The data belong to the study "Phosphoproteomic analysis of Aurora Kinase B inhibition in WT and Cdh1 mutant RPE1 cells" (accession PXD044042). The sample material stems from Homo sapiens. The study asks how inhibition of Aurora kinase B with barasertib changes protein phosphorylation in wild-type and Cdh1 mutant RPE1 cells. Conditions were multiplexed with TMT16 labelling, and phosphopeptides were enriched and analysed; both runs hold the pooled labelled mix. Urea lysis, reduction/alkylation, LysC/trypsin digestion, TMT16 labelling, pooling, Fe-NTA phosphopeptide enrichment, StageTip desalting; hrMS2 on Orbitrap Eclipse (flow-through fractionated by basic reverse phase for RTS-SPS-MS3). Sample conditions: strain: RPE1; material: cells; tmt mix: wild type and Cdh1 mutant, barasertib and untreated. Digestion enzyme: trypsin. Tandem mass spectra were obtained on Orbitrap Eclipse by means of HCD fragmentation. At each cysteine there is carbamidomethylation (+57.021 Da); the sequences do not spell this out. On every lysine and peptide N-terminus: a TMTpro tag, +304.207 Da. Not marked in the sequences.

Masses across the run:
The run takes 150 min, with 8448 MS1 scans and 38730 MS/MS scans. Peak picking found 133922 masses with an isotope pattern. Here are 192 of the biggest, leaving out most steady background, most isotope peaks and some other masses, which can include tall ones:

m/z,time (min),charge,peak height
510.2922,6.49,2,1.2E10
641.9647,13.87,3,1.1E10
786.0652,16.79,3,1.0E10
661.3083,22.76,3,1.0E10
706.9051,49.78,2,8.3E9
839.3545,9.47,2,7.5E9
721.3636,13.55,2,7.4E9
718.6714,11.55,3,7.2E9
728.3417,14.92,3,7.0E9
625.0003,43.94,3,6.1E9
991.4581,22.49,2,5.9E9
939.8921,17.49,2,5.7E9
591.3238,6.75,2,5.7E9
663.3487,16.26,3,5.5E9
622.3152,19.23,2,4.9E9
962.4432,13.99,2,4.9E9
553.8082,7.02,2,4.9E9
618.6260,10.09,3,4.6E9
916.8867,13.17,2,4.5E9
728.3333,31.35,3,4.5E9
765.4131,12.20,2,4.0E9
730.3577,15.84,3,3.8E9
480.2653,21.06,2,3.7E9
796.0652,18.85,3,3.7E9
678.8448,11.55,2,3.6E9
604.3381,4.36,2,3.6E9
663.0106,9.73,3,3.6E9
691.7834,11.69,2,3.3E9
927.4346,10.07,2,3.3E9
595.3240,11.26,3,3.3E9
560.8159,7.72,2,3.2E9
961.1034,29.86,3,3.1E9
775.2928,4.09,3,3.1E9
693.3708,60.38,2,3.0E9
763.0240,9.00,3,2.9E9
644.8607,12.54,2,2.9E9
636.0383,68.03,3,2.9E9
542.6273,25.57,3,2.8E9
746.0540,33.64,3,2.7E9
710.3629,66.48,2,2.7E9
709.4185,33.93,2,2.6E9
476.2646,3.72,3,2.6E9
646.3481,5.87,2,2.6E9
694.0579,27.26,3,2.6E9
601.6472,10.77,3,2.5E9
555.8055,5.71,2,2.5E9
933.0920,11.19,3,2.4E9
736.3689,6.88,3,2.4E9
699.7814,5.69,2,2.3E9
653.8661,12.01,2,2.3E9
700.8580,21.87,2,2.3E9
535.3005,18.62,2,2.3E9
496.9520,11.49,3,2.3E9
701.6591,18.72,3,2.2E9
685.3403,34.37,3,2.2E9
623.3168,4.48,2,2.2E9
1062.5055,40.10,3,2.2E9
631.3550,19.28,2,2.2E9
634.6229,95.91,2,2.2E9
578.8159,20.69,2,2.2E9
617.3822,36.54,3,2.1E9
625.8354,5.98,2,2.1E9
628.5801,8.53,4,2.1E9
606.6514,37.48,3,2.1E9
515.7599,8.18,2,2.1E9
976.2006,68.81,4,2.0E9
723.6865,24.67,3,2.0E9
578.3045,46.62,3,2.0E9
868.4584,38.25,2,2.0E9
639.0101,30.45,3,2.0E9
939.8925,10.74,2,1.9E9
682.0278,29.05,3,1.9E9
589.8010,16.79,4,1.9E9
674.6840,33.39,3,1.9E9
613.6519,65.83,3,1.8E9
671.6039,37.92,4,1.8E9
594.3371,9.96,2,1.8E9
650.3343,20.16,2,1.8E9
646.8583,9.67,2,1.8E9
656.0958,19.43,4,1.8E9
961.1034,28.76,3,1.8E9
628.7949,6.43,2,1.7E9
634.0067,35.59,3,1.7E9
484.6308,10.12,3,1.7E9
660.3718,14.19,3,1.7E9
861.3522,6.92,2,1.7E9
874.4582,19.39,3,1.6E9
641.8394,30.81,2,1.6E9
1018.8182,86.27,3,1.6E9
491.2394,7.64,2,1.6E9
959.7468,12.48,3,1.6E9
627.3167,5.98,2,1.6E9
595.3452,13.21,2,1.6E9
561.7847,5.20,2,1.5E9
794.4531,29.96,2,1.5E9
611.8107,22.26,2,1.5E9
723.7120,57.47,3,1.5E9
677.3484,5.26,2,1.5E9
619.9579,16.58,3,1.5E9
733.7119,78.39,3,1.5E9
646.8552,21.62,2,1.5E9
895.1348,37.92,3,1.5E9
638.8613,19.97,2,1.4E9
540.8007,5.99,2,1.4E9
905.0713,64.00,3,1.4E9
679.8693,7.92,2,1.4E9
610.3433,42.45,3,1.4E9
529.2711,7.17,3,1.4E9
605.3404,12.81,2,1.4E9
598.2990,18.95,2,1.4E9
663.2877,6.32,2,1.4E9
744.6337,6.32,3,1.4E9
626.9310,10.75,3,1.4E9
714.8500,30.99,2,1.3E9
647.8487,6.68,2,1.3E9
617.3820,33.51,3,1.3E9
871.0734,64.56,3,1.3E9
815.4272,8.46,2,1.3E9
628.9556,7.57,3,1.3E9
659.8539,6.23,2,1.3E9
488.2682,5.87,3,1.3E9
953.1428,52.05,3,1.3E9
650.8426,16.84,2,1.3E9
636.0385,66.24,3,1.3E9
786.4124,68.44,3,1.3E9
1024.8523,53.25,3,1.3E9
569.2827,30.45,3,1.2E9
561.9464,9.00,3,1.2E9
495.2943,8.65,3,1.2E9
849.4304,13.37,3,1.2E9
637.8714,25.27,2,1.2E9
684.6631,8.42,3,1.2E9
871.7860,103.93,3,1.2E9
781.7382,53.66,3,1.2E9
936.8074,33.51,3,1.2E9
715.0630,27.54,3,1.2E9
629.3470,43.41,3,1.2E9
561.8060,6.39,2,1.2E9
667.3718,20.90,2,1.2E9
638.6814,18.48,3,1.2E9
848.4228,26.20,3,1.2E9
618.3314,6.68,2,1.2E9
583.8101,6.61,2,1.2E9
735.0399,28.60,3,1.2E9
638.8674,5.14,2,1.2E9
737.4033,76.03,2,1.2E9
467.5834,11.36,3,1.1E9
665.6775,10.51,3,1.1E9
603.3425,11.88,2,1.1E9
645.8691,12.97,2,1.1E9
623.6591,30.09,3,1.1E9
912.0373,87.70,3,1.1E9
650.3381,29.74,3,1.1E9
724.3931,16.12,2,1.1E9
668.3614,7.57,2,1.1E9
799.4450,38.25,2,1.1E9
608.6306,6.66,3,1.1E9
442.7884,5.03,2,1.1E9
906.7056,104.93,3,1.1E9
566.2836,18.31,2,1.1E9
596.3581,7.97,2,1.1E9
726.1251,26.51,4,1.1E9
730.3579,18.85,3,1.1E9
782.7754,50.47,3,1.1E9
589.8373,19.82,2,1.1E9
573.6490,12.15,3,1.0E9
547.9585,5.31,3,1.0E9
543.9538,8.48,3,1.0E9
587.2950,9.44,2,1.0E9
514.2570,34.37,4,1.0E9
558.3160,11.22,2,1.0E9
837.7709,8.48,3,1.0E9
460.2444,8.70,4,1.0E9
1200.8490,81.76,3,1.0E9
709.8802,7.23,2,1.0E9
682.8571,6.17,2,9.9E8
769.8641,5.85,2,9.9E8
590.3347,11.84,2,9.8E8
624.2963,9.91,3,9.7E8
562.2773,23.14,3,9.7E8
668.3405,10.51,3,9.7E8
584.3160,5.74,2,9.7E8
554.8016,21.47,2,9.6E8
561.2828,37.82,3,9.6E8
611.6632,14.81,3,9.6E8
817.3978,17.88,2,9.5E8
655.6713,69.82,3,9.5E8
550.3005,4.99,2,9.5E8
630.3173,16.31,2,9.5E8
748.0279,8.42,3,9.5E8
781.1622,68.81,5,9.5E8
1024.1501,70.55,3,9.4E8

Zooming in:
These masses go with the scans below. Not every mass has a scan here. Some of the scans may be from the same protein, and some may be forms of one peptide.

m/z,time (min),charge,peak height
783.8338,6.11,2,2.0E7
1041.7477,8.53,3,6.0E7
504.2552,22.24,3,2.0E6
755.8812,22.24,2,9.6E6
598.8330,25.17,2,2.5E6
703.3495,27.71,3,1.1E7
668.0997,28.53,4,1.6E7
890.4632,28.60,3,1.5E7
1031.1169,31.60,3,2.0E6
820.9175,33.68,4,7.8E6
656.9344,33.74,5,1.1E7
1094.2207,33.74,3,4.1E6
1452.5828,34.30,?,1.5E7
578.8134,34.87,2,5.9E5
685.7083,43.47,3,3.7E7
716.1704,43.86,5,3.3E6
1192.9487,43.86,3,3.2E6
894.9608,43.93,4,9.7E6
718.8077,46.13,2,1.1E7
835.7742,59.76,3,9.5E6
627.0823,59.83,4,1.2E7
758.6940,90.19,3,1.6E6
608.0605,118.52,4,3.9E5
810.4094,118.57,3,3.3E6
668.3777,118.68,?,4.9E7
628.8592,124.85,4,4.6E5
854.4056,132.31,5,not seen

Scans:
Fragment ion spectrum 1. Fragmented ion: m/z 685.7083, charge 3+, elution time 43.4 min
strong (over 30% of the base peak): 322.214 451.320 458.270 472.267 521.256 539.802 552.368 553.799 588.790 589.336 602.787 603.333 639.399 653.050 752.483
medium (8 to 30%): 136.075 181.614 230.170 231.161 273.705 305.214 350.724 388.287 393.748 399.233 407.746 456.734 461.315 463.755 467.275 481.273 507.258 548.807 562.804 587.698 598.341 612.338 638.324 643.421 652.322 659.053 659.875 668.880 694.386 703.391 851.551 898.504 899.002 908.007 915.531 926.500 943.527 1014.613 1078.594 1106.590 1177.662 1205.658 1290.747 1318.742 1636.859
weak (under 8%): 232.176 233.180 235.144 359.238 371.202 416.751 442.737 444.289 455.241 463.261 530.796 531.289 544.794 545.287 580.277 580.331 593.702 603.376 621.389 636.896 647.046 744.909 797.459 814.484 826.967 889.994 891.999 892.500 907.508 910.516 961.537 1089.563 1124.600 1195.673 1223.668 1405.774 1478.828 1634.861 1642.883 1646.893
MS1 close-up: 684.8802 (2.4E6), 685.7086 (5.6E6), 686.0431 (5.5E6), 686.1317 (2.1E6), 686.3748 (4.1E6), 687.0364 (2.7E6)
Matched peaks:
- 136.075: immonium Y
- 231.161: b1^2
- 305.214: intact tag
- 322.214: b3-H3PO4^2
- 350.724: b4-H3PO4^2
- 371.202: b3^2
- 407.746: b5-H3PO4^2
- 451.320: y1
- 456.734: b5^2
- 461.315: b1
- 472.267: b6-H3PO4^2
- 521.256: b6^2
- 552.368: y2
- 553.799: b7-H3PO4^2
- 602.787: b7^2
- 603.333: b8-H3PO4^2
- 621.389: y3-H2O
- 639.399: y3
- 643.421: b3-H3PO4
- 652.322: b8^2
- 653.050: precursor-H3PO4^3
- 659.875: b9-H3PO4^2
- 703.391: b10-H3PO4^2
- 752.483: y4
- 814.484: b5-H3PO4
- 851.551: y5
- 943.527: b6-H3PO4
- 1014.613: y6
- 1106.590: b7-H3PO4
- 1205.658: b8-H3PO4
- 1318.742: b9-H3PO4
- 1405.774: b10-H3PO4
Possible peptides:
1. RLS[+79.9663]GNEYVLSTK, probability 0.99
From: High affinity cAMP-specific and IBMX-insensitive 3',5'-cyclic phosphodiesterase 8A (PDE8A, O60658)

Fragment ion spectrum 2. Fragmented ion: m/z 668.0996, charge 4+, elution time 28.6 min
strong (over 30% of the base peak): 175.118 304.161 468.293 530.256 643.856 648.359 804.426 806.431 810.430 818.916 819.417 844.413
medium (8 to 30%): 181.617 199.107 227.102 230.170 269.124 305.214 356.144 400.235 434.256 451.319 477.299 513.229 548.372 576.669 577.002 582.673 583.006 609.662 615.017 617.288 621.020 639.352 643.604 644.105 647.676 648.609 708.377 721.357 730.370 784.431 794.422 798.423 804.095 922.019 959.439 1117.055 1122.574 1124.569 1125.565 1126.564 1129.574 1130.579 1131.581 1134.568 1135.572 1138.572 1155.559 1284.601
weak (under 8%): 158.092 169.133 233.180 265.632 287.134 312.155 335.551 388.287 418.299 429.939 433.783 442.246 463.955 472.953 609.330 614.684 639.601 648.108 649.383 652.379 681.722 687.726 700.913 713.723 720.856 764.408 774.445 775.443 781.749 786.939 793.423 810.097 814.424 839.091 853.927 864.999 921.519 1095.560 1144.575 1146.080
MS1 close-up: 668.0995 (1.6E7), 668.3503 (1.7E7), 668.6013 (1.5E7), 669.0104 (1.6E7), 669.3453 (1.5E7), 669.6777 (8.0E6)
Matched peaks:
- 158.092: y1-NH3
- 175.118: y1
- 265.632: y4^2
- 287.134: y2-NH3
- 304.161: y2
- 305.214: intact tag
- 312.155: internal-PVD
- 356.144: internal-PEE
- 433.783: b2^2
- 434.256: b1
- 468.293: b3-H3PO4^2
- 513.229: y4-NH3
- 530.256: y4
- 609.330: b10^3
- 609.662: b10^3 isotope
- 617.288: y5
- 643.604: precursor-H3PO4^4
- 720.856: y12^2
- 730.370: y6
- 818.916: y14^2
- 844.413: y7
- 921.519: b11-H3PO4^2
- 922.019: b11-H3PO4^2 isotope
- 959.439: y8
- 1155.559: y10
- 1284.601: y11
Possible peptides:
1. EKS[+79.9663]PVREPVDNLSPEER, probability 0.99
From: Probable RNA-binding protein 23 (RBM23, Q86U06)

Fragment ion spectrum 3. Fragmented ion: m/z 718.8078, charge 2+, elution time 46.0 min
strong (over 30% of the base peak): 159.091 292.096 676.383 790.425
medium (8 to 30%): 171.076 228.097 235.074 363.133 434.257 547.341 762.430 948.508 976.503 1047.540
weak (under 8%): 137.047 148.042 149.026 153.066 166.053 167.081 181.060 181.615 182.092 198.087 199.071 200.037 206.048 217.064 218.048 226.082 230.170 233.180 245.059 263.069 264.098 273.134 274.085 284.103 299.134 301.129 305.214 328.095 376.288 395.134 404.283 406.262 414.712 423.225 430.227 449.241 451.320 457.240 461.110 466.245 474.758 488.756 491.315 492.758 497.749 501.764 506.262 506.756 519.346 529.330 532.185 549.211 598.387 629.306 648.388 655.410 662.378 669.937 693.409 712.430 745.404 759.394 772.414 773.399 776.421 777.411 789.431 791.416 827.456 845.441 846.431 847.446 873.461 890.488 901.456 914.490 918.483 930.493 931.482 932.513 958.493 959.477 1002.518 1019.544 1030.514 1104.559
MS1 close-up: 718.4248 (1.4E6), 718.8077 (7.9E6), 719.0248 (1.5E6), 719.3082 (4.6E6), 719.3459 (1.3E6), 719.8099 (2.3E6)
Matched peaks:
- 148.042: y1-H2O
- 159.091: immonium W
- 166.053: y1
- 235.074: y2-H3PO4
- 273.134: internal-NW-CO
- 292.096: y3-H3PO4
- 301.129: internal-NW
- 305.214: intact tag
- 363.133: y4-H3PO4
- 406.262: a1
- 434.257: b1
- 461.110: y4
- 519.346: a2
- 529.330: b2-H2O
- 547.341: b2
- 549.211: y5-H3PO4
- 648.388: a3
- 676.383: b3
- 762.430: a4
- 772.414: b4-H2O
- 773.399: b4-NH3
- 790.425: b4
- 948.508: a5
- 958.493: b5-H2O
- 959.477: b5-NH3
- 976.503: b5
- 1019.544: a6
- 1030.514: b6-NH3
- 1047.540: b6
- 1104.559: b7
Possible peptides:
1. ELENWAGS[+79.9663]M[+15.9949], probability 0.99
From: Charged multivesicular body protein 4b (CHMP4B, Q9H444)

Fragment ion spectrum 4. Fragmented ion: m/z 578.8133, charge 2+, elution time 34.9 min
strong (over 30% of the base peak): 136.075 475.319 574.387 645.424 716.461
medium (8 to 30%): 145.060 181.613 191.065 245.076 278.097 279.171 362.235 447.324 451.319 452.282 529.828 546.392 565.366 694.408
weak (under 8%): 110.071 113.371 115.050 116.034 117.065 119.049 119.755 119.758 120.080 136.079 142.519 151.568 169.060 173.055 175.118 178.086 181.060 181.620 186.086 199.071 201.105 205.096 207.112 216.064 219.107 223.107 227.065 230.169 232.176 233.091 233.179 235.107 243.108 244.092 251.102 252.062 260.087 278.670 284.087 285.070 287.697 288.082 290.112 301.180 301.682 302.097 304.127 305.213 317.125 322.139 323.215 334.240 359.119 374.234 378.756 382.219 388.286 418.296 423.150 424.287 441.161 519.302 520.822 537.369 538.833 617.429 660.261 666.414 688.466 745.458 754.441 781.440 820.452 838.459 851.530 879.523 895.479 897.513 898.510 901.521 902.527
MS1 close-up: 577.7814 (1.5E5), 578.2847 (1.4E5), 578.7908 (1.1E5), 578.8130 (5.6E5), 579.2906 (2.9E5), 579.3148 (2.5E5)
Matched peaks:
- 116.034: y1-H2O
- 117.065: internal-SG-CO
- 136.075: immonium Y
- 145.060: internal-SG
- 173.055: y2-H2O
- 191.065: y2
- 207.112: internal-AY-CO
- 223.107: internal-YS-CO
- 233.091: internal-YS-H2O
- 235.107: internal-AY
- 251.102: internal-YS
- 260.087: y3-H2O
- 278.097: y3
- 304.127: internal-AYS-H2O
- 305.213: intact tag
- 322.139: internal-AYS
- 334.240: a1
- 362.235: b1
- 423.150: y4-H2O
- 441.161: y4
- 447.324: a2
- 475.319: b2
- 546.392: a3
- 574.387: b3
- 617.429: a4
- 645.424: b4
- 688.466: a5
- 716.461: b5
- 851.530: a6
- 879.523: b6
Possible peptides:
1. GLVAAYSGD, probability 0.99
From: RNA-binding protein 5 (RBM5, P52756)

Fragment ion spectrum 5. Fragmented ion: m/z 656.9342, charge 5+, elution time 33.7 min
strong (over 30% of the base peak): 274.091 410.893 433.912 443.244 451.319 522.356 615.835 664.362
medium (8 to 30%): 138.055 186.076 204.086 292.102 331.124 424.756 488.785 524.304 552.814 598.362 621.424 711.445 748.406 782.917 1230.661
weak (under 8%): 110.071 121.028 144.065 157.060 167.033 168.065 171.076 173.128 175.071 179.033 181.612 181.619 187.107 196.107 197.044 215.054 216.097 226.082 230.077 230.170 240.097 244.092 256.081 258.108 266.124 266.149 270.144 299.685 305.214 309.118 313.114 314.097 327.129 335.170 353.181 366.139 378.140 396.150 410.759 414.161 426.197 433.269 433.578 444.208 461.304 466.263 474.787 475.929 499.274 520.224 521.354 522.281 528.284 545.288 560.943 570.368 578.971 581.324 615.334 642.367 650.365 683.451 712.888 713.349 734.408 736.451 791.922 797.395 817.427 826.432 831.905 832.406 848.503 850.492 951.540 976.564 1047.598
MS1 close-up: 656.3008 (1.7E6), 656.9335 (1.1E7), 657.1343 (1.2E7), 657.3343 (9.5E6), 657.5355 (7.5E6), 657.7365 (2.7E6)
Matched peaks:
- 110.071: immonium H
- 157.060: internal-SS-H2O
- 175.071: internal-SS
- 216.097: internal-TN
- 230.077: internal-ND
- 266.124: internal-HQ
- 266.149: internal-PPA
- 299.685: b3^2
- 305.214: intact tag
- 313.114: internal-TND-H2O
- 331.124: internal-TND
- 353.181: internal-PPAS
- 424.756: b5^2
- 444.208: internal-LTND
- 451.319: y1
- 461.304: b2
- 488.785: b6^2
- 522.356: y2
- 524.304: b7^2
- 552.814: b8^2
- 560.943: b14^3
- 570.368: a3
- 581.324: b9^2
- 598.362: b3
- 615.835: b10-H3PO4^2
- 621.424: y3
- 664.362: b11-H3PO4^2
- 683.451: a4
- 711.445: b4
- 712.888: b12-H3PO4^2
- 713.349: b11^2
- 736.451: y4
- 748.406: b13-H3PO4^2
- 791.922: b14-H3PO4^2
- 797.395: b13^2
- 831.905: b14-H2O^2
- 832.406: b14-H2O^2 isotope
- 848.503: b5
- 850.492: y5
- 951.540: y6
- 976.564: b6
- 1047.598: b7
- 1230.661: b10-H3PO4
Possible peptides:
1. GVHIHQAGGS[+79.9663]PPASSTSSSSLTNDVAK, probability 0.99
From: Regulatory-associated protein of mTOR (RPTOR, Q8N122)

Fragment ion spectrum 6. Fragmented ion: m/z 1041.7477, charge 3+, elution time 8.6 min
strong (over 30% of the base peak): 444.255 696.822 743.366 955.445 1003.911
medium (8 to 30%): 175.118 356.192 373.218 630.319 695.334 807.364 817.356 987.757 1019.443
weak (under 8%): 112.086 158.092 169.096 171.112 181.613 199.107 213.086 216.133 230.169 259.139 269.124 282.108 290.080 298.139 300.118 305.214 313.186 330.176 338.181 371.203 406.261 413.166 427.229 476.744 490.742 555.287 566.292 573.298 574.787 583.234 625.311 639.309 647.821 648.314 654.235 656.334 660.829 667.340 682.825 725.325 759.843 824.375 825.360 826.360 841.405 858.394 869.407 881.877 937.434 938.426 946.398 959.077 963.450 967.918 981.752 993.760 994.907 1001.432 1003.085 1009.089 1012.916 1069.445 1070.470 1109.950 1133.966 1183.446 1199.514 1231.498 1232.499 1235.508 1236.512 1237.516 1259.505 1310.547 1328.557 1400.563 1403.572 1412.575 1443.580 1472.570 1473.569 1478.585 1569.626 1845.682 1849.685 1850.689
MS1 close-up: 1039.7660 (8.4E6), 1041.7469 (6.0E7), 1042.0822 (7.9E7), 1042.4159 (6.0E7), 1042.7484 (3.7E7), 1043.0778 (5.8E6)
Matched peaks:
- 112.086: immonium R-NH3
- 158.092: y1-NH3
- 169.096: internal-PA
- 171.112: internal-PT-CO
- 175.118: y1
- 199.107: internal-PT
- 213.086: internal-DP
- 259.139: y2-NH3
- 282.108: internal-PDS-H2O
- 290.080: internal-CE
- 298.139: internal-PAE
- 300.118: internal-PDS
- 305.214: intact tag
- 356.192: y3-NH3
- 373.218: y3
- 406.261: b1
- 413.166: internal-PAED
- 427.229: y4-NH3
- 444.255: y4
- 490.742: b5^2
- 555.287: y5-H2O
- 566.292: b2
- 573.298: y5
- 574.787: b7^2
- 639.309: b8^2
- 656.334: y6-CH4SO
- 667.340: a3
- 695.334: b3
- 696.822: b9^2
- 725.325: b10^2
- 743.366: y7-CH4SO
- 759.843: b11-H3PO4^2
- 807.364: y7
- 817.356: b12-H3PO4^2
- 824.375: b4
- 858.394: y8-CH4SO
- 881.877: b13-H3PO4^2
- 946.398: b14-H3PO4^2
- 955.445: y9-CH4SO
- 963.450: b5-NH3
- 1001.432: y9-H2O
- 1003.911: b15-H3PO4^2
- 1009.089: precursor-H3PO4^3
- 1019.443: y9
- 1070.470: y10-CH4SO
- 1109.950: b17-H3PO4^2
- 1199.514: y11-CH4SO
- 1328.557: y12-CH4SO
- 1443.580: y13-CH4SO
Possible peptides:
1. TCEERPAEDGS[+79.9663]DEEDPDSM[+15.9949]EAPTR, probability 0.99
From: WD repeat-containing protein 55 (WDR55, Q9H6Y2)

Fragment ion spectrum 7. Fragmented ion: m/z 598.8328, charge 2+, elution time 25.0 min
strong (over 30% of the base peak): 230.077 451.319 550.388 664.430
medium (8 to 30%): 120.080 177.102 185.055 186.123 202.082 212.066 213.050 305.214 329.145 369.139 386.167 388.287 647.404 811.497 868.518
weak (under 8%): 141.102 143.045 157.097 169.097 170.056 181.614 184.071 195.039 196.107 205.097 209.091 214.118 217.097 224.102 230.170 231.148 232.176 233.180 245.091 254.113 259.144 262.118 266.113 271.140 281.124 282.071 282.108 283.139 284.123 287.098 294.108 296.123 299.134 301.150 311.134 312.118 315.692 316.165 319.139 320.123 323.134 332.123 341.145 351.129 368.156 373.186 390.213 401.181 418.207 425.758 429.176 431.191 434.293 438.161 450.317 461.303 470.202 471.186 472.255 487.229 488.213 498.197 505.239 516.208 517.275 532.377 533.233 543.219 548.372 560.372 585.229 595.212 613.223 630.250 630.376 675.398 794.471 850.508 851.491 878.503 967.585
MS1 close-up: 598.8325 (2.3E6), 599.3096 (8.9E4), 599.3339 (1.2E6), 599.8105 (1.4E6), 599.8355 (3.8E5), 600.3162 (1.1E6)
Matched peaks: no assignments
Possible peptides: none found

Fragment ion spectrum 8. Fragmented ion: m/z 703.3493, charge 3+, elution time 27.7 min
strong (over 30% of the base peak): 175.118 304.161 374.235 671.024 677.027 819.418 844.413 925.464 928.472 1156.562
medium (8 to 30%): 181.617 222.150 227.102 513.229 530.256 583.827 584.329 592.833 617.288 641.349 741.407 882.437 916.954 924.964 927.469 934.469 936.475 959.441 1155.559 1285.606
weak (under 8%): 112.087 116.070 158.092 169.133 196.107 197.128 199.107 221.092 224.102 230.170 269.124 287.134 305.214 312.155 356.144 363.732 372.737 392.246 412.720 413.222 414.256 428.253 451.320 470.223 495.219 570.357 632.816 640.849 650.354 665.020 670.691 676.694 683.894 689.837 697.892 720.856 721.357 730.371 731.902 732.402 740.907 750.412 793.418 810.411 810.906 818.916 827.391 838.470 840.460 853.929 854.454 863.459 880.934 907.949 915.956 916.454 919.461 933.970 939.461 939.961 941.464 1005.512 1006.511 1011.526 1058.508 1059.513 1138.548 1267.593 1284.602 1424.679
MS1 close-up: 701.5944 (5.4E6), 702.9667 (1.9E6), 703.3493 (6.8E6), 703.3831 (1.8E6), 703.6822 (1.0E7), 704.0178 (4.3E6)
Compared with scan 2, this peptide measures about 561.34 Da lighter. Shared peaks include that scan's y5, y6, y7, y8, y10, y11, y12^2 and y14^2.
Matched peaks:
- 112.087: immonium R-NH3
- 158.092: y1-NH3
- 175.118: y1
- 287.134: y2-NH3
- 304.161: y2
- 305.214: intact tag
- 312.155: internal-PVD
- 356.144: internal-PEE
- 363.732: b4-H3PO4^2
- 412.720: b4^2
- 428.253: b5-H3PO4^2
- 513.229: y4-NH3
- 530.256: y4
- 570.357: b3-H3PO4
- 583.827: b8-H3PO4^2
- 584.329: b8-H3PO4^2 isotope
- 617.288: y5
- 632.816: b8^2
- 640.849: b9-H3PO4^2
- 670.691: precursor-H3PO4^3
- 689.837: b9^2
- 720.856: y12^2
- 730.371: y6
- 740.907: b11-H3PO4^2
- 818.916: y14^2
- 827.391: y7-NH3
- 844.413: y7
- 959.441: y8
- 1058.508: y9
- 1059.513: y9 isotope
- 1155.559: y10
- 1156.562: y10 isotope
- 1284.602: y11
Possible peptides:
1. S[+79.9663]PVREPVDNLSPEER, probability 0.99
From: Probable RNA-binding protein 23 (RBM23, Q86U06)

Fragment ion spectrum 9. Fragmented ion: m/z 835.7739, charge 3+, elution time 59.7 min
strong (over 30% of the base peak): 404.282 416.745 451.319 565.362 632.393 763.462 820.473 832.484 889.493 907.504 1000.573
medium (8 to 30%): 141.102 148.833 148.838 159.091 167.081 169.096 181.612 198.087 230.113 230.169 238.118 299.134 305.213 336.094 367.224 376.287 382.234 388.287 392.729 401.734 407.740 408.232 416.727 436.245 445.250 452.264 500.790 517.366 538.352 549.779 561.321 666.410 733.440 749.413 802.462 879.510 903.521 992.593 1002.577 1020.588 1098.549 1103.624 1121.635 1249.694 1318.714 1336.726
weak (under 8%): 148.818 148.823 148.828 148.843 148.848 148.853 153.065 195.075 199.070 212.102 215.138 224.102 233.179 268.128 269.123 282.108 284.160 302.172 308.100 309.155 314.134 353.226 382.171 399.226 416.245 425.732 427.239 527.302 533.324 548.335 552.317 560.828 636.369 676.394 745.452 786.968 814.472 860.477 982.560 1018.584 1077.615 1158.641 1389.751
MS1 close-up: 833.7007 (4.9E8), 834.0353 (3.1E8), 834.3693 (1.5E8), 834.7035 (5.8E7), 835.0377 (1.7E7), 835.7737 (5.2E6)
Matched peaks:
- 141.102: internal-AP-CO
- 169.096: internal-AP
- 212.102: internal-TQ-H2O
- 215.138: internal-LT
- 230.113: internal-TQ
- 284.160: internal-SLT-H2O
- 302.172: internal-SLT
- 305.213: intact tag
- 336.094: internal-PAS[+79.9663]
- 376.287: a1
- 382.234: y4^2
- 404.282: b1
- 416.745: y5-H3PO4^2
- 451.319: y1
- 452.264: y6-H3PO4^2
- 500.790: y7-H3PO4^2
- 517.366: b2
- 548.335: y2-NH3
- 549.779: y7^2
- 565.362: y2
- 632.393: b3
- 666.410: y3
- 733.440: b4
- 745.452: y4-H2O
- 763.462: y4
- 802.462: b5-H2O
- 820.473: b5
- 832.484: y5-H3PO4
- 879.510: a6
- 889.493: b6-H2O
- 903.521: y6-H3PO4
- 907.504: b6
- 992.593: a7
- 1000.573: y7-H3PO4
- 1002.577: b7-H2O
- 1020.588: b7
- 1098.549: y7
- 1103.624: b8-H2O
- 1121.635: b8
- 1158.641: y9-H3PO4
- 1249.694: b9
- 1318.714: b10-H2O
- 1336.726: b10
- 1389.751: b11-H2O
Possible peptides:
1. VLDTSSLTQSAPAS[+79.9663]PTNK, probability 0.99
From: Regulatory-associated protein of mTOR (RPTOR, Q8N122)

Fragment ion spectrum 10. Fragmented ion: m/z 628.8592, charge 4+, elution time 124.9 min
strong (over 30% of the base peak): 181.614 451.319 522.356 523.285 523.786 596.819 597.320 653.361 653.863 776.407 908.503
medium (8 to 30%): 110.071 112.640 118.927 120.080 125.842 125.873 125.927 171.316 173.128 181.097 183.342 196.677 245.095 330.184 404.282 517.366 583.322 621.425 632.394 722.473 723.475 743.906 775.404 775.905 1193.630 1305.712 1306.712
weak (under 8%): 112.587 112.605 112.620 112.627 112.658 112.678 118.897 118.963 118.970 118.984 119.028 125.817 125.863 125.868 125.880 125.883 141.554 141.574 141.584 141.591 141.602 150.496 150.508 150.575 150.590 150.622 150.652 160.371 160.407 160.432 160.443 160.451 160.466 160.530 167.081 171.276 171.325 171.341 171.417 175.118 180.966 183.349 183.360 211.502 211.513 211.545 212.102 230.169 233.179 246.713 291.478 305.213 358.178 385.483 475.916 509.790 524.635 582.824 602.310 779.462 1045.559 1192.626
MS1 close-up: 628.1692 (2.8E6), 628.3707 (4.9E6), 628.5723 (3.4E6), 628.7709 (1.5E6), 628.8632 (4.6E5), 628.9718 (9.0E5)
Matched peaks:
- 110.071: immonium H
- 120.080: immonium F
- 305.213: intact tag
- 358.178: internal-LPM[+15.9949]
- 404.282: b1
- 451.319: y1
- 517.366: b2
- 522.356: y2
- 523.285: b6^2
- 523.786: b6^2 isotope
- 596.819: b7^2
- 597.320: b7^2 isotope
- 621.425: y3
- 632.394: b3
- 653.361: b8^2
- 653.863: b8^2 isotope
- 722.473: y4
- 775.404: b10^2
- 775.905: b10^2 isotope
- 776.407: b10^2 2nd isotope
- 779.462: b4
- 908.503: b5
- 1045.559: b6
- 1192.626: b7
- 1305.712: b8
Possible peptides:
1. VLDFEHFLPM[+15.9949]LQTVAK, probability 0.99
From: Myosin light polypeptide 6 (MYL6, P60660)

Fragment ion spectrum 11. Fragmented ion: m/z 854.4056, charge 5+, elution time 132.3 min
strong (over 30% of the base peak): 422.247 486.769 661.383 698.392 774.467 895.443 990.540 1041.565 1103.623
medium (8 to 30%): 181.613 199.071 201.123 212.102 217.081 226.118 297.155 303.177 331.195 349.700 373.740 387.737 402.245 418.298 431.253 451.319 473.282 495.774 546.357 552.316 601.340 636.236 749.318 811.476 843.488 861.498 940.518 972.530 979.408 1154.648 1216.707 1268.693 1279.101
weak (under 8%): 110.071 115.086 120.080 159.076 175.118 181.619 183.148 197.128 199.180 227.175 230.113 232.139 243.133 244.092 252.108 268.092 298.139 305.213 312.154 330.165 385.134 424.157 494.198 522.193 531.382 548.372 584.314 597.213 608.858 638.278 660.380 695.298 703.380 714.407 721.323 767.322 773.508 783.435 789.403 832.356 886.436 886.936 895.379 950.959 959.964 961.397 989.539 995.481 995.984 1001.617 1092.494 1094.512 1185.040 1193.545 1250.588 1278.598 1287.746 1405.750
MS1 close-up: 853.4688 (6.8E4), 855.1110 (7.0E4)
Matched peaks:
- 110.071: immonium H
- 175.118: y1
- 199.071: internal-SE-H2O
- 199.180: internal-LL-CO
- 201.123: internal-IS
- 217.081: internal-SE
- 226.118: internal-PQ
- 227.175: internal-LL
- 232.139: y2
- 243.133: internal-EL
- 244.092: internal-QD
- 252.108: internal-HN
- 297.155: internal-PQA
- 298.139: internal-AEP
- 303.177: y3
- 305.213: intact tag
- 312.154: internal-ISE-H2O
- 330.165: internal-ISE
- 349.700: y7^2
- 385.134: internal-PDGD
- 402.245: y4
- 418.298: b1
- 424.157: internal-GDHN
- 473.282: y5
- 522.193: internal-PDGDH
- 546.357: b2
- 584.314: y6-NH3
- 601.340: y6
- 636.236: internal-PDGDHN
- 661.383: b3
- 698.392: y7
- 703.380: y13^2
- 774.467: b4
- 789.403: y15^2
- 811.476: y8
- 843.488: b5-H2O
- 861.498: b5
- 886.436: y17-H2O^2
- 886.936: y17-NH3^2
- 895.443: y17^2
- 940.518: y9
- 950.959: y18-H2O^2
- 959.964: y18^2
- 972.530: b6-H2O
- 990.540: b6
- 995.481: y19^2
- 995.984: y19^2 isotope
- 1041.565: y10
- 1094.512: y21-H3PO4^2
- 1103.623: b7
- 1154.648: y11
- 1216.707: b8
- 1268.693: y12
- 1287.746: b9
- 1405.750: y13
Possible peptides:
1. LQDISELLAT[+79.9663]GAGLSES[+79.9663]EAEPDGDHNITELPQAVAGR, probability 0.50
2. LQDISELLATGAGLS[+79.9663]ES[+79.9663]EAEPDGDHNITELPQAVAGR, probability 0.35
3. LQDISELLAT[+79.9663]GAGLS[+79.9663]ESEAEPDGDHNITELPQAVAGR, probability 0.15
Positional isomers that this scan does not fully resolve.
From: Suppressor of SWI4 1 homolog (PPAN, Q9NQ55)

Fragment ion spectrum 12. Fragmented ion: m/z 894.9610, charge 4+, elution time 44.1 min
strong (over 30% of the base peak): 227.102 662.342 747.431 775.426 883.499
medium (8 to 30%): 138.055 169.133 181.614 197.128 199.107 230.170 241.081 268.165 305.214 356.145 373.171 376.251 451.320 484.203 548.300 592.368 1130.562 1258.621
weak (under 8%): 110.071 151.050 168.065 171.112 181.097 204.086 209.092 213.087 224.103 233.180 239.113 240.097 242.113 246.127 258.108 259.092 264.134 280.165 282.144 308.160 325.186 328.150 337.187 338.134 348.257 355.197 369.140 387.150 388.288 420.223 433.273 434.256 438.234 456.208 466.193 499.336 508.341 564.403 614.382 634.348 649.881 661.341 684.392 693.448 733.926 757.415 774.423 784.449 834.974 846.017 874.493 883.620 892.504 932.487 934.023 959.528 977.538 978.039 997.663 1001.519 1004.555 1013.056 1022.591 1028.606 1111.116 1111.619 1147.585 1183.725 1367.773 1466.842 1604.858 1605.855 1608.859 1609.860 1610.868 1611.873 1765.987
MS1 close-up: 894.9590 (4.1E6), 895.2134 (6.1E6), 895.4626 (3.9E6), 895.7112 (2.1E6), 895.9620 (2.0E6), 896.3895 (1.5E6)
Matched peaks:
- 169.133: internal-PV-CO
- 171.112: internal-VA
- 181.097: internal-TP-H2O
- 197.128: internal-PV
- 199.107: internal-TP
- 209.092: internal-PE-H2O
- 227.102: internal-PE
- 240.097: internal-EQ-H2O
- 241.081: internal-EE-H2O
- 258.108: internal-EQ
- 259.092: internal-EE
- 268.165: internal-PVA
- 305.214: intact tag
- 325.186: internal-NIP
- 338.134: internal-PEE-H2O
- 348.257: a1
- 355.197: internal-PVAS
- 356.145: internal-PEE
- 369.140: internal-EEQ-H2O
- 376.251: b1
- 387.150: internal-EEQ
- 433.273: b2
- 451.320: y1
- 484.203: internal-PEEQ
- 499.336: y3^2
- 548.300: b3
- 592.368: y5^2
- 634.348: a4
- 649.881: y6^2
- 662.342: b4
- 684.392: y7-H3PO4^2
- 733.926: y8-H3PO4^2
- 747.431: a5
- 757.415: b5-H2O
- 775.426: b5
- 784.449: y9-H3PO4^2
- 834.974: y10-H3PO4^2
- 883.499: y11-H3PO4^2
- 883.620: y2
- 932.487: y11^2
- 934.023: y12-H3PO4^2
- 977.538: y13-H3PO4^2
- 978.039: y13-H3PO4^2 isotope
- 997.663: y3
- 1001.519: b7
- 1013.056: y14-H3PO4^2
- 1111.116: y16-H3PO4^2
- 1111.619: y16-H3PO4^2 isotope
- 1130.562: b8
- 1183.725: y5
- 1258.621: b9
- 1367.773: y7-H3PO4
- 1466.842: y8-H3PO4
- 1765.987: y11-H3PO4
Possible peptides:
1. AGDNIPEEQPVASTPTTVS[+79.9663]DGENKK, probability 0.99
From: Thioredoxin-related transmembrane protein 2 (TMX2, Q9Y320)

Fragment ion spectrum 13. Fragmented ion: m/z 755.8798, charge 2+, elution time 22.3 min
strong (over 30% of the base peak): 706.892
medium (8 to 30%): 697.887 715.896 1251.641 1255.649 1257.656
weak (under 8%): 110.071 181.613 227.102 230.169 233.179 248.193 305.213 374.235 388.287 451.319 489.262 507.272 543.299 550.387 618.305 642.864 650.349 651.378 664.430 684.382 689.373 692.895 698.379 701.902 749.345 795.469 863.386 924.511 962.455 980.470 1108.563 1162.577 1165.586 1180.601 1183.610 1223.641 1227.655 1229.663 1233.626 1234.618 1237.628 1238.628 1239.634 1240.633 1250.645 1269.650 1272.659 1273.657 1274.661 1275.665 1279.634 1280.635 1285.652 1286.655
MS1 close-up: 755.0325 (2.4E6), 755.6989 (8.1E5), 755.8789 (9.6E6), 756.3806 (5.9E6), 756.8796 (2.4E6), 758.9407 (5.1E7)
Matched peaks:
- 305.213: intact tag
- 451.319: y1
- 489.262: b2-H3PO4
- 550.387: y2
- 618.305: b3-H3PO4
- 664.430: y3
- 706.892: precursor-H3PO4^2
- 749.345: b4-H3PO4
- 795.469: y4
- 863.386: b5-H3PO4
- 924.511: y5
- 962.455: b6-H3PO4
Possible peptides:
1. S[+79.9663]DEMNVK, probability 0.99
From: Myosin light polypeptide 6 (MYL6, P60660)

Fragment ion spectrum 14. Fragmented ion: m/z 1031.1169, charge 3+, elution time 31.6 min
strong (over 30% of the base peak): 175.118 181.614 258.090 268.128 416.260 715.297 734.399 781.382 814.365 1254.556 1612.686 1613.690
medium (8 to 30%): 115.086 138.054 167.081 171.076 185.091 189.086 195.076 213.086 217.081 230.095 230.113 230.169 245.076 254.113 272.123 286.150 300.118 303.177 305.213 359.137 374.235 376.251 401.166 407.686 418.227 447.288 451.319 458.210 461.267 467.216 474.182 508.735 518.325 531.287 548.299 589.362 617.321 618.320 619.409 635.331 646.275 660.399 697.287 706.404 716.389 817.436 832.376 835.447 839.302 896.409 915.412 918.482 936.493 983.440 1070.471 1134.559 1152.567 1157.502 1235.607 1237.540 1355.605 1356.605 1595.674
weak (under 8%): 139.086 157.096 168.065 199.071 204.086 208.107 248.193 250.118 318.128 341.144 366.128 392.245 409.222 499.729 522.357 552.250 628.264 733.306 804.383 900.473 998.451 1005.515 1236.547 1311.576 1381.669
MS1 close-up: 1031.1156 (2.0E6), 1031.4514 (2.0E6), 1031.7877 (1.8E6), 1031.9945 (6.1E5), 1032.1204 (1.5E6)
Matched peaks:
- 157.096: internal-PS-CO
- 167.081: internal-PS-H2O
- 171.076: internal-TS-H2O
- 175.118: y1
- 185.091: internal-PS
- 189.086: internal-TS
- 199.071: internal-SE-H2O
- 217.081: internal-SE
- 230.095: internal-PC-CO
- 230.113: internal-TQ
- 254.113: internal-PSS-H2O
- 258.090: internal-PC
- 272.123: internal-PSS
- 286.150: y2-NH3
- 300.118: internal-TSE-H2O
- 303.177: y2
- 305.213: intact tag
- 318.128: internal-TSE
- 359.137: internal-PCT
- 366.128: internal-SDY
- 392.245: b1
- 416.260: y3
- 461.267: b2-H3PO4
- 474.182: internal-PSSSD
- 531.287: y4
- 548.299: b3-H3PO4
- 618.320: y5
- 628.264: b3-H2O
- 635.331: b4-H3PO4
- 646.275: b3
- 715.297: b4-H2O
- 733.306: b4
- 734.399: b5-H3PO4
- 781.382: y6
- 804.383: a5
- 814.365: b5-H2O
- 832.376: b5
- 835.447: b6-H3PO4
- 896.409: y7
- 915.412: b6-H2O
- 936.493: b7-H3PO4
- 983.440: y8
- 998.451: precursor-H3PO4^3
- 1070.471: y9
- 1152.567: b9-H3PO4
- 1157.502: y10
- 1236.547: y11-H2O
- 1237.540: y11-NH3
- 1254.556: y11
- 1355.605: y12
- 1356.605: y12 isotope
- 1381.669: b11-H3PO4
- 1612.686: y14
- 1613.690: y14 isotope
Possible peptides:
1. SS[+79.9663]SSVTTSETQPCTPSSSDYSDLQR, probability 0.70
2. SSS[+79.9663]SVTTSETQPCTPSSSDYSDLQR, probability 0.15
3. S[+79.9663]SSSVTTSETQPCTPSSSDYSDLQR, probability 0.10
Positional isomers that this scan does not fully resolve.
From: Vasodilator-stimulated phosphoprotein (VASP, P50552)

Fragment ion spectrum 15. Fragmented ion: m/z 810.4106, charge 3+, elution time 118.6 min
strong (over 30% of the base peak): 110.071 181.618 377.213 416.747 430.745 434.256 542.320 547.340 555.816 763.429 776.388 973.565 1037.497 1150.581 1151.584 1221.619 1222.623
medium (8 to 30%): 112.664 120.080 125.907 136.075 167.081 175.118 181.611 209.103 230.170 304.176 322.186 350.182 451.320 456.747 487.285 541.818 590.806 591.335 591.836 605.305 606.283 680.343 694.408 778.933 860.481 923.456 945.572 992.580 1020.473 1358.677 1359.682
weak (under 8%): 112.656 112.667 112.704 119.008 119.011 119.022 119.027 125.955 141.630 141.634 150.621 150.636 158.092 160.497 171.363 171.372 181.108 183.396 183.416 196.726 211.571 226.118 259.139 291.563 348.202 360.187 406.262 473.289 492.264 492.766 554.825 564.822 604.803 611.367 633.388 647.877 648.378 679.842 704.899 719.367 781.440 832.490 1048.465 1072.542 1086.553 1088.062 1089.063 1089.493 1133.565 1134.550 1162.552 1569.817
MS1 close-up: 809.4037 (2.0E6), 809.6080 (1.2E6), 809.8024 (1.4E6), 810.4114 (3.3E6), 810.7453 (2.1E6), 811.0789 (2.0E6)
Matched peaks:
- 110.071: immonium H
- 120.080: immonium F
- 158.092: y1-NH3
- 175.118: y1
- 181.108: internal-HA-CO
- 209.103: internal-HA
- 259.139: y2-NH3
- 322.186: internal-LHA
- 348.202: internal-PLH
- 360.187: y7^2
- 377.213: y3
- 406.262: a1
- 434.256: b1
- 547.340: b2
- 555.816: b7-H3PO4^2
- 591.335: b8-H3PO4^2
- 591.836: b8-H3PO4^2 isotope
- 604.803: b7^2
- 606.283: y6
- 647.877: b9-H3PO4^2
- 648.378: b9-H3PO4^2 isotope
- 679.842: y13^2
- 680.343: y13^2 isotope
- 694.408: b3
- 704.899: b10-H3PO4^2
- 719.367: y7
- 763.429: b4-H3PO4
- 776.388: y8
- 860.481: b5-H3PO4
- 923.456: y9
- 973.565: b6-H3PO4
- 1020.473: y10-NH3
- 1037.497: y10
- 1133.565: y11-NH3
- 1150.581: y11
- 1151.584: y11 isotope
- 1221.619: y12
- 1222.623: y12 isotope
- 1358.677: y13
- 1359.682: y13 isotope
Possible peptides:
1. ELFS[+79.9663]PLHALNFGIGGDTTR, probability 0.99
From: Platelet-activating factor acetylhydrolase IB subunit alpha2 (PAFAH1B2, P68402)

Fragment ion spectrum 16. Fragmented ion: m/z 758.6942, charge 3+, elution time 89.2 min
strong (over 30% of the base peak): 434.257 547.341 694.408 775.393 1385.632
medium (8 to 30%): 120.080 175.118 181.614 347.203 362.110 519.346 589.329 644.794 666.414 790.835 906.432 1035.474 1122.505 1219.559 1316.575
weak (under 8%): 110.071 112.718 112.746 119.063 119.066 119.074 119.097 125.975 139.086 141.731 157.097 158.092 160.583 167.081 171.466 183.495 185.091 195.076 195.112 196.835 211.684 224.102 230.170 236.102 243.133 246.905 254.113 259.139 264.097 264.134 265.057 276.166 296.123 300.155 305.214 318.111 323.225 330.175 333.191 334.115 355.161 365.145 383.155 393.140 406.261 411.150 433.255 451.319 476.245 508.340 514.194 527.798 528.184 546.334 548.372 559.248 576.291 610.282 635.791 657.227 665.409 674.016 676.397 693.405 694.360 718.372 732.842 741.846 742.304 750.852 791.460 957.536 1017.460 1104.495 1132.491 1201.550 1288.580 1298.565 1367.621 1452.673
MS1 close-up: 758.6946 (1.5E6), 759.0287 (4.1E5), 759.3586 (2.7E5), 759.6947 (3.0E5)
Matched peaks:
- 120.080: immonium F
- 157.097: internal-PS-CO
- 158.092: y1-NH3
- 167.081: internal-PS-H2O
- 175.118: y1
- 185.091: internal-PS
- 195.112: internal-PP
- 243.133: internal-EL
- 259.139: y2-NH3
- 265.057: internal-PS[+79.9663]
- 276.166: y2
- 300.155: internal-GEL
- 305.214: intact tag
- 318.111: internal-EMG
- 330.175: y3-NH3
- 347.203: y3
- 362.110: internal-PPS[+79.9663]
- 406.261: a1
- 434.257: b1
- 476.245: y4
- 519.346: a2
- 547.341: b2
- 589.329: y5
- 610.282: y11^2
- 644.794: y12-H3PO4^2
- 666.414: a3
- 676.397: b3-H2O
- 694.408: b3
- 718.372: y6
- 741.846: y14-H3PO4^2
- 742.304: y13^2
- 775.393: y7
- 790.835: y14^2
- 791.460: b4
- 906.432: y8
- 957.536: b6-H3PO4
- 1017.460: y9-H2O
- 1035.474: y9
- 1104.495: y10-H2O
- 1122.505: y10
- 1201.550: y11-H2O
- 1219.559: y11
- 1288.580: y12-H3PO4
- 1385.632: y13-H3PO4
Possible peptides:
1. ELFPPS[+79.9663]PSEMGELEATR, probability 0.99
From: Isoform 3 of Basic helix-loop-helix ARNT-like protein 2 (BMAL2, Q8WYA1-3) (or a close relative)

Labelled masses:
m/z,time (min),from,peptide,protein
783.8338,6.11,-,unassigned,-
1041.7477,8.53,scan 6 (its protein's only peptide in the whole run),TCEERPAEDGS[+79.9663]DEEDPDSM[+15.9949]EAPTR,WDR55 (rests on one peptide)
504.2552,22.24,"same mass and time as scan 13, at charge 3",S[+79.9663]DEMNVK,MYL6
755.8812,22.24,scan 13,S[+79.9663]DEMNVK,MYL6
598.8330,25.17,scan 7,unassigned,-
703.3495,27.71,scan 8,S[+79.9663]PVREPVDNLSPEER,RBM23
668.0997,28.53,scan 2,EKS[+79.9663]PVREPVDNLSPEER,RBM23
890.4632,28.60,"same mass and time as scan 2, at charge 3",EKS[+79.9663]PVREPVDNLSPEER,RBM23
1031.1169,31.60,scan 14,SS[+79.9663]SSVTTSETQPCTPSSSDYSDLQR (site uncertain),VASP
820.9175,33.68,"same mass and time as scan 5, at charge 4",GVHIHQAGGS[+79.9663]PPASSTSSSSLTNDVAK,RPTOR
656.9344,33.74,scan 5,GVHIHQAGGS[+79.9663]PPASSTSSSSLTNDVAK,RPTOR
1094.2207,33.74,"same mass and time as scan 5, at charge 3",GVHIHQAGGS[+79.9663]PPASSTSSSSLTNDVAK,RPTOR
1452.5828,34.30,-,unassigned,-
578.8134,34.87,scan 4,GLVAAYSGD,RBM5
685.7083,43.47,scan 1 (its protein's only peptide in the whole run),RLS[+79.9663]GNEYVLSTK,PDE8A (rests on one peptide)
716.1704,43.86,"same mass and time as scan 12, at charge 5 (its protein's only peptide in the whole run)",AGDNIPEEQPVASTPTTVS[+79.9663]DGENKK,TMX2 (rests on one peptide)
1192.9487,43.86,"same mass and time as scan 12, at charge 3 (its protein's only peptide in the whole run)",AGDNIPEEQPVASTPTTVS[+79.9663]DGENKK,TMX2 (rests on one peptide)
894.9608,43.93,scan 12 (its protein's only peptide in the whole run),AGDNIPEEQPVASTPTTVS[+79.9663]DGENKK,TMX2 (rests on one peptide)
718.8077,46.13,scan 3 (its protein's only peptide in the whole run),ELENWAGS[+79.9663]M[+15.9949],CHMP4B (rests on one peptide)
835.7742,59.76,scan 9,VLDTSSLTQSAPAS[+79.9663]PTNK,RPTOR
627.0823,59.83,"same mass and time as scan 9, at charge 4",VLDTSSLTQSAPAS[+79.9663]PTNK,RPTOR
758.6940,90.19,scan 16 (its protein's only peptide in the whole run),ELFPPS[+79.9663]PSEMGELEATR,BMAL2 (or a close relative) (rests on one peptide)
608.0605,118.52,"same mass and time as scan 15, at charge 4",ELFS[+79.9663]PLHALNFGIGGDTTR,PAFAH1B2
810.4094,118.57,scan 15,ELFS[+79.9663]PLHALNFGIGGDTTR,PAFAH1B2
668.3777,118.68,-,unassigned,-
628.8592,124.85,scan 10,VLDFEHFLPM[+15.9949]LQTVAK,MYL6
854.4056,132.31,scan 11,LQDISELLAT[+79.9663]GAGLSES[+79.9663]EAEPDGDHNITELPQAVAGR (site uncertain),PPAN

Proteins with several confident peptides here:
- Scans 2 and 8: 2 peptides of Probable RNA-binding protein 23 (RBM23, Q86U06). These scans cover residues 147-163 of its 439 residues.
- Scans 5 and 9: 2 peptides of Regulatory-associated protein of mTOR (RPTOR, Q8N122). These scans cover residues 850-894 of its 1335 residues.
- Scans 10 and 13: 2 peptides of Myosin light polypeptide 6 (MYL6, P60660). These scans cover residues 57-79 of its 151 residues.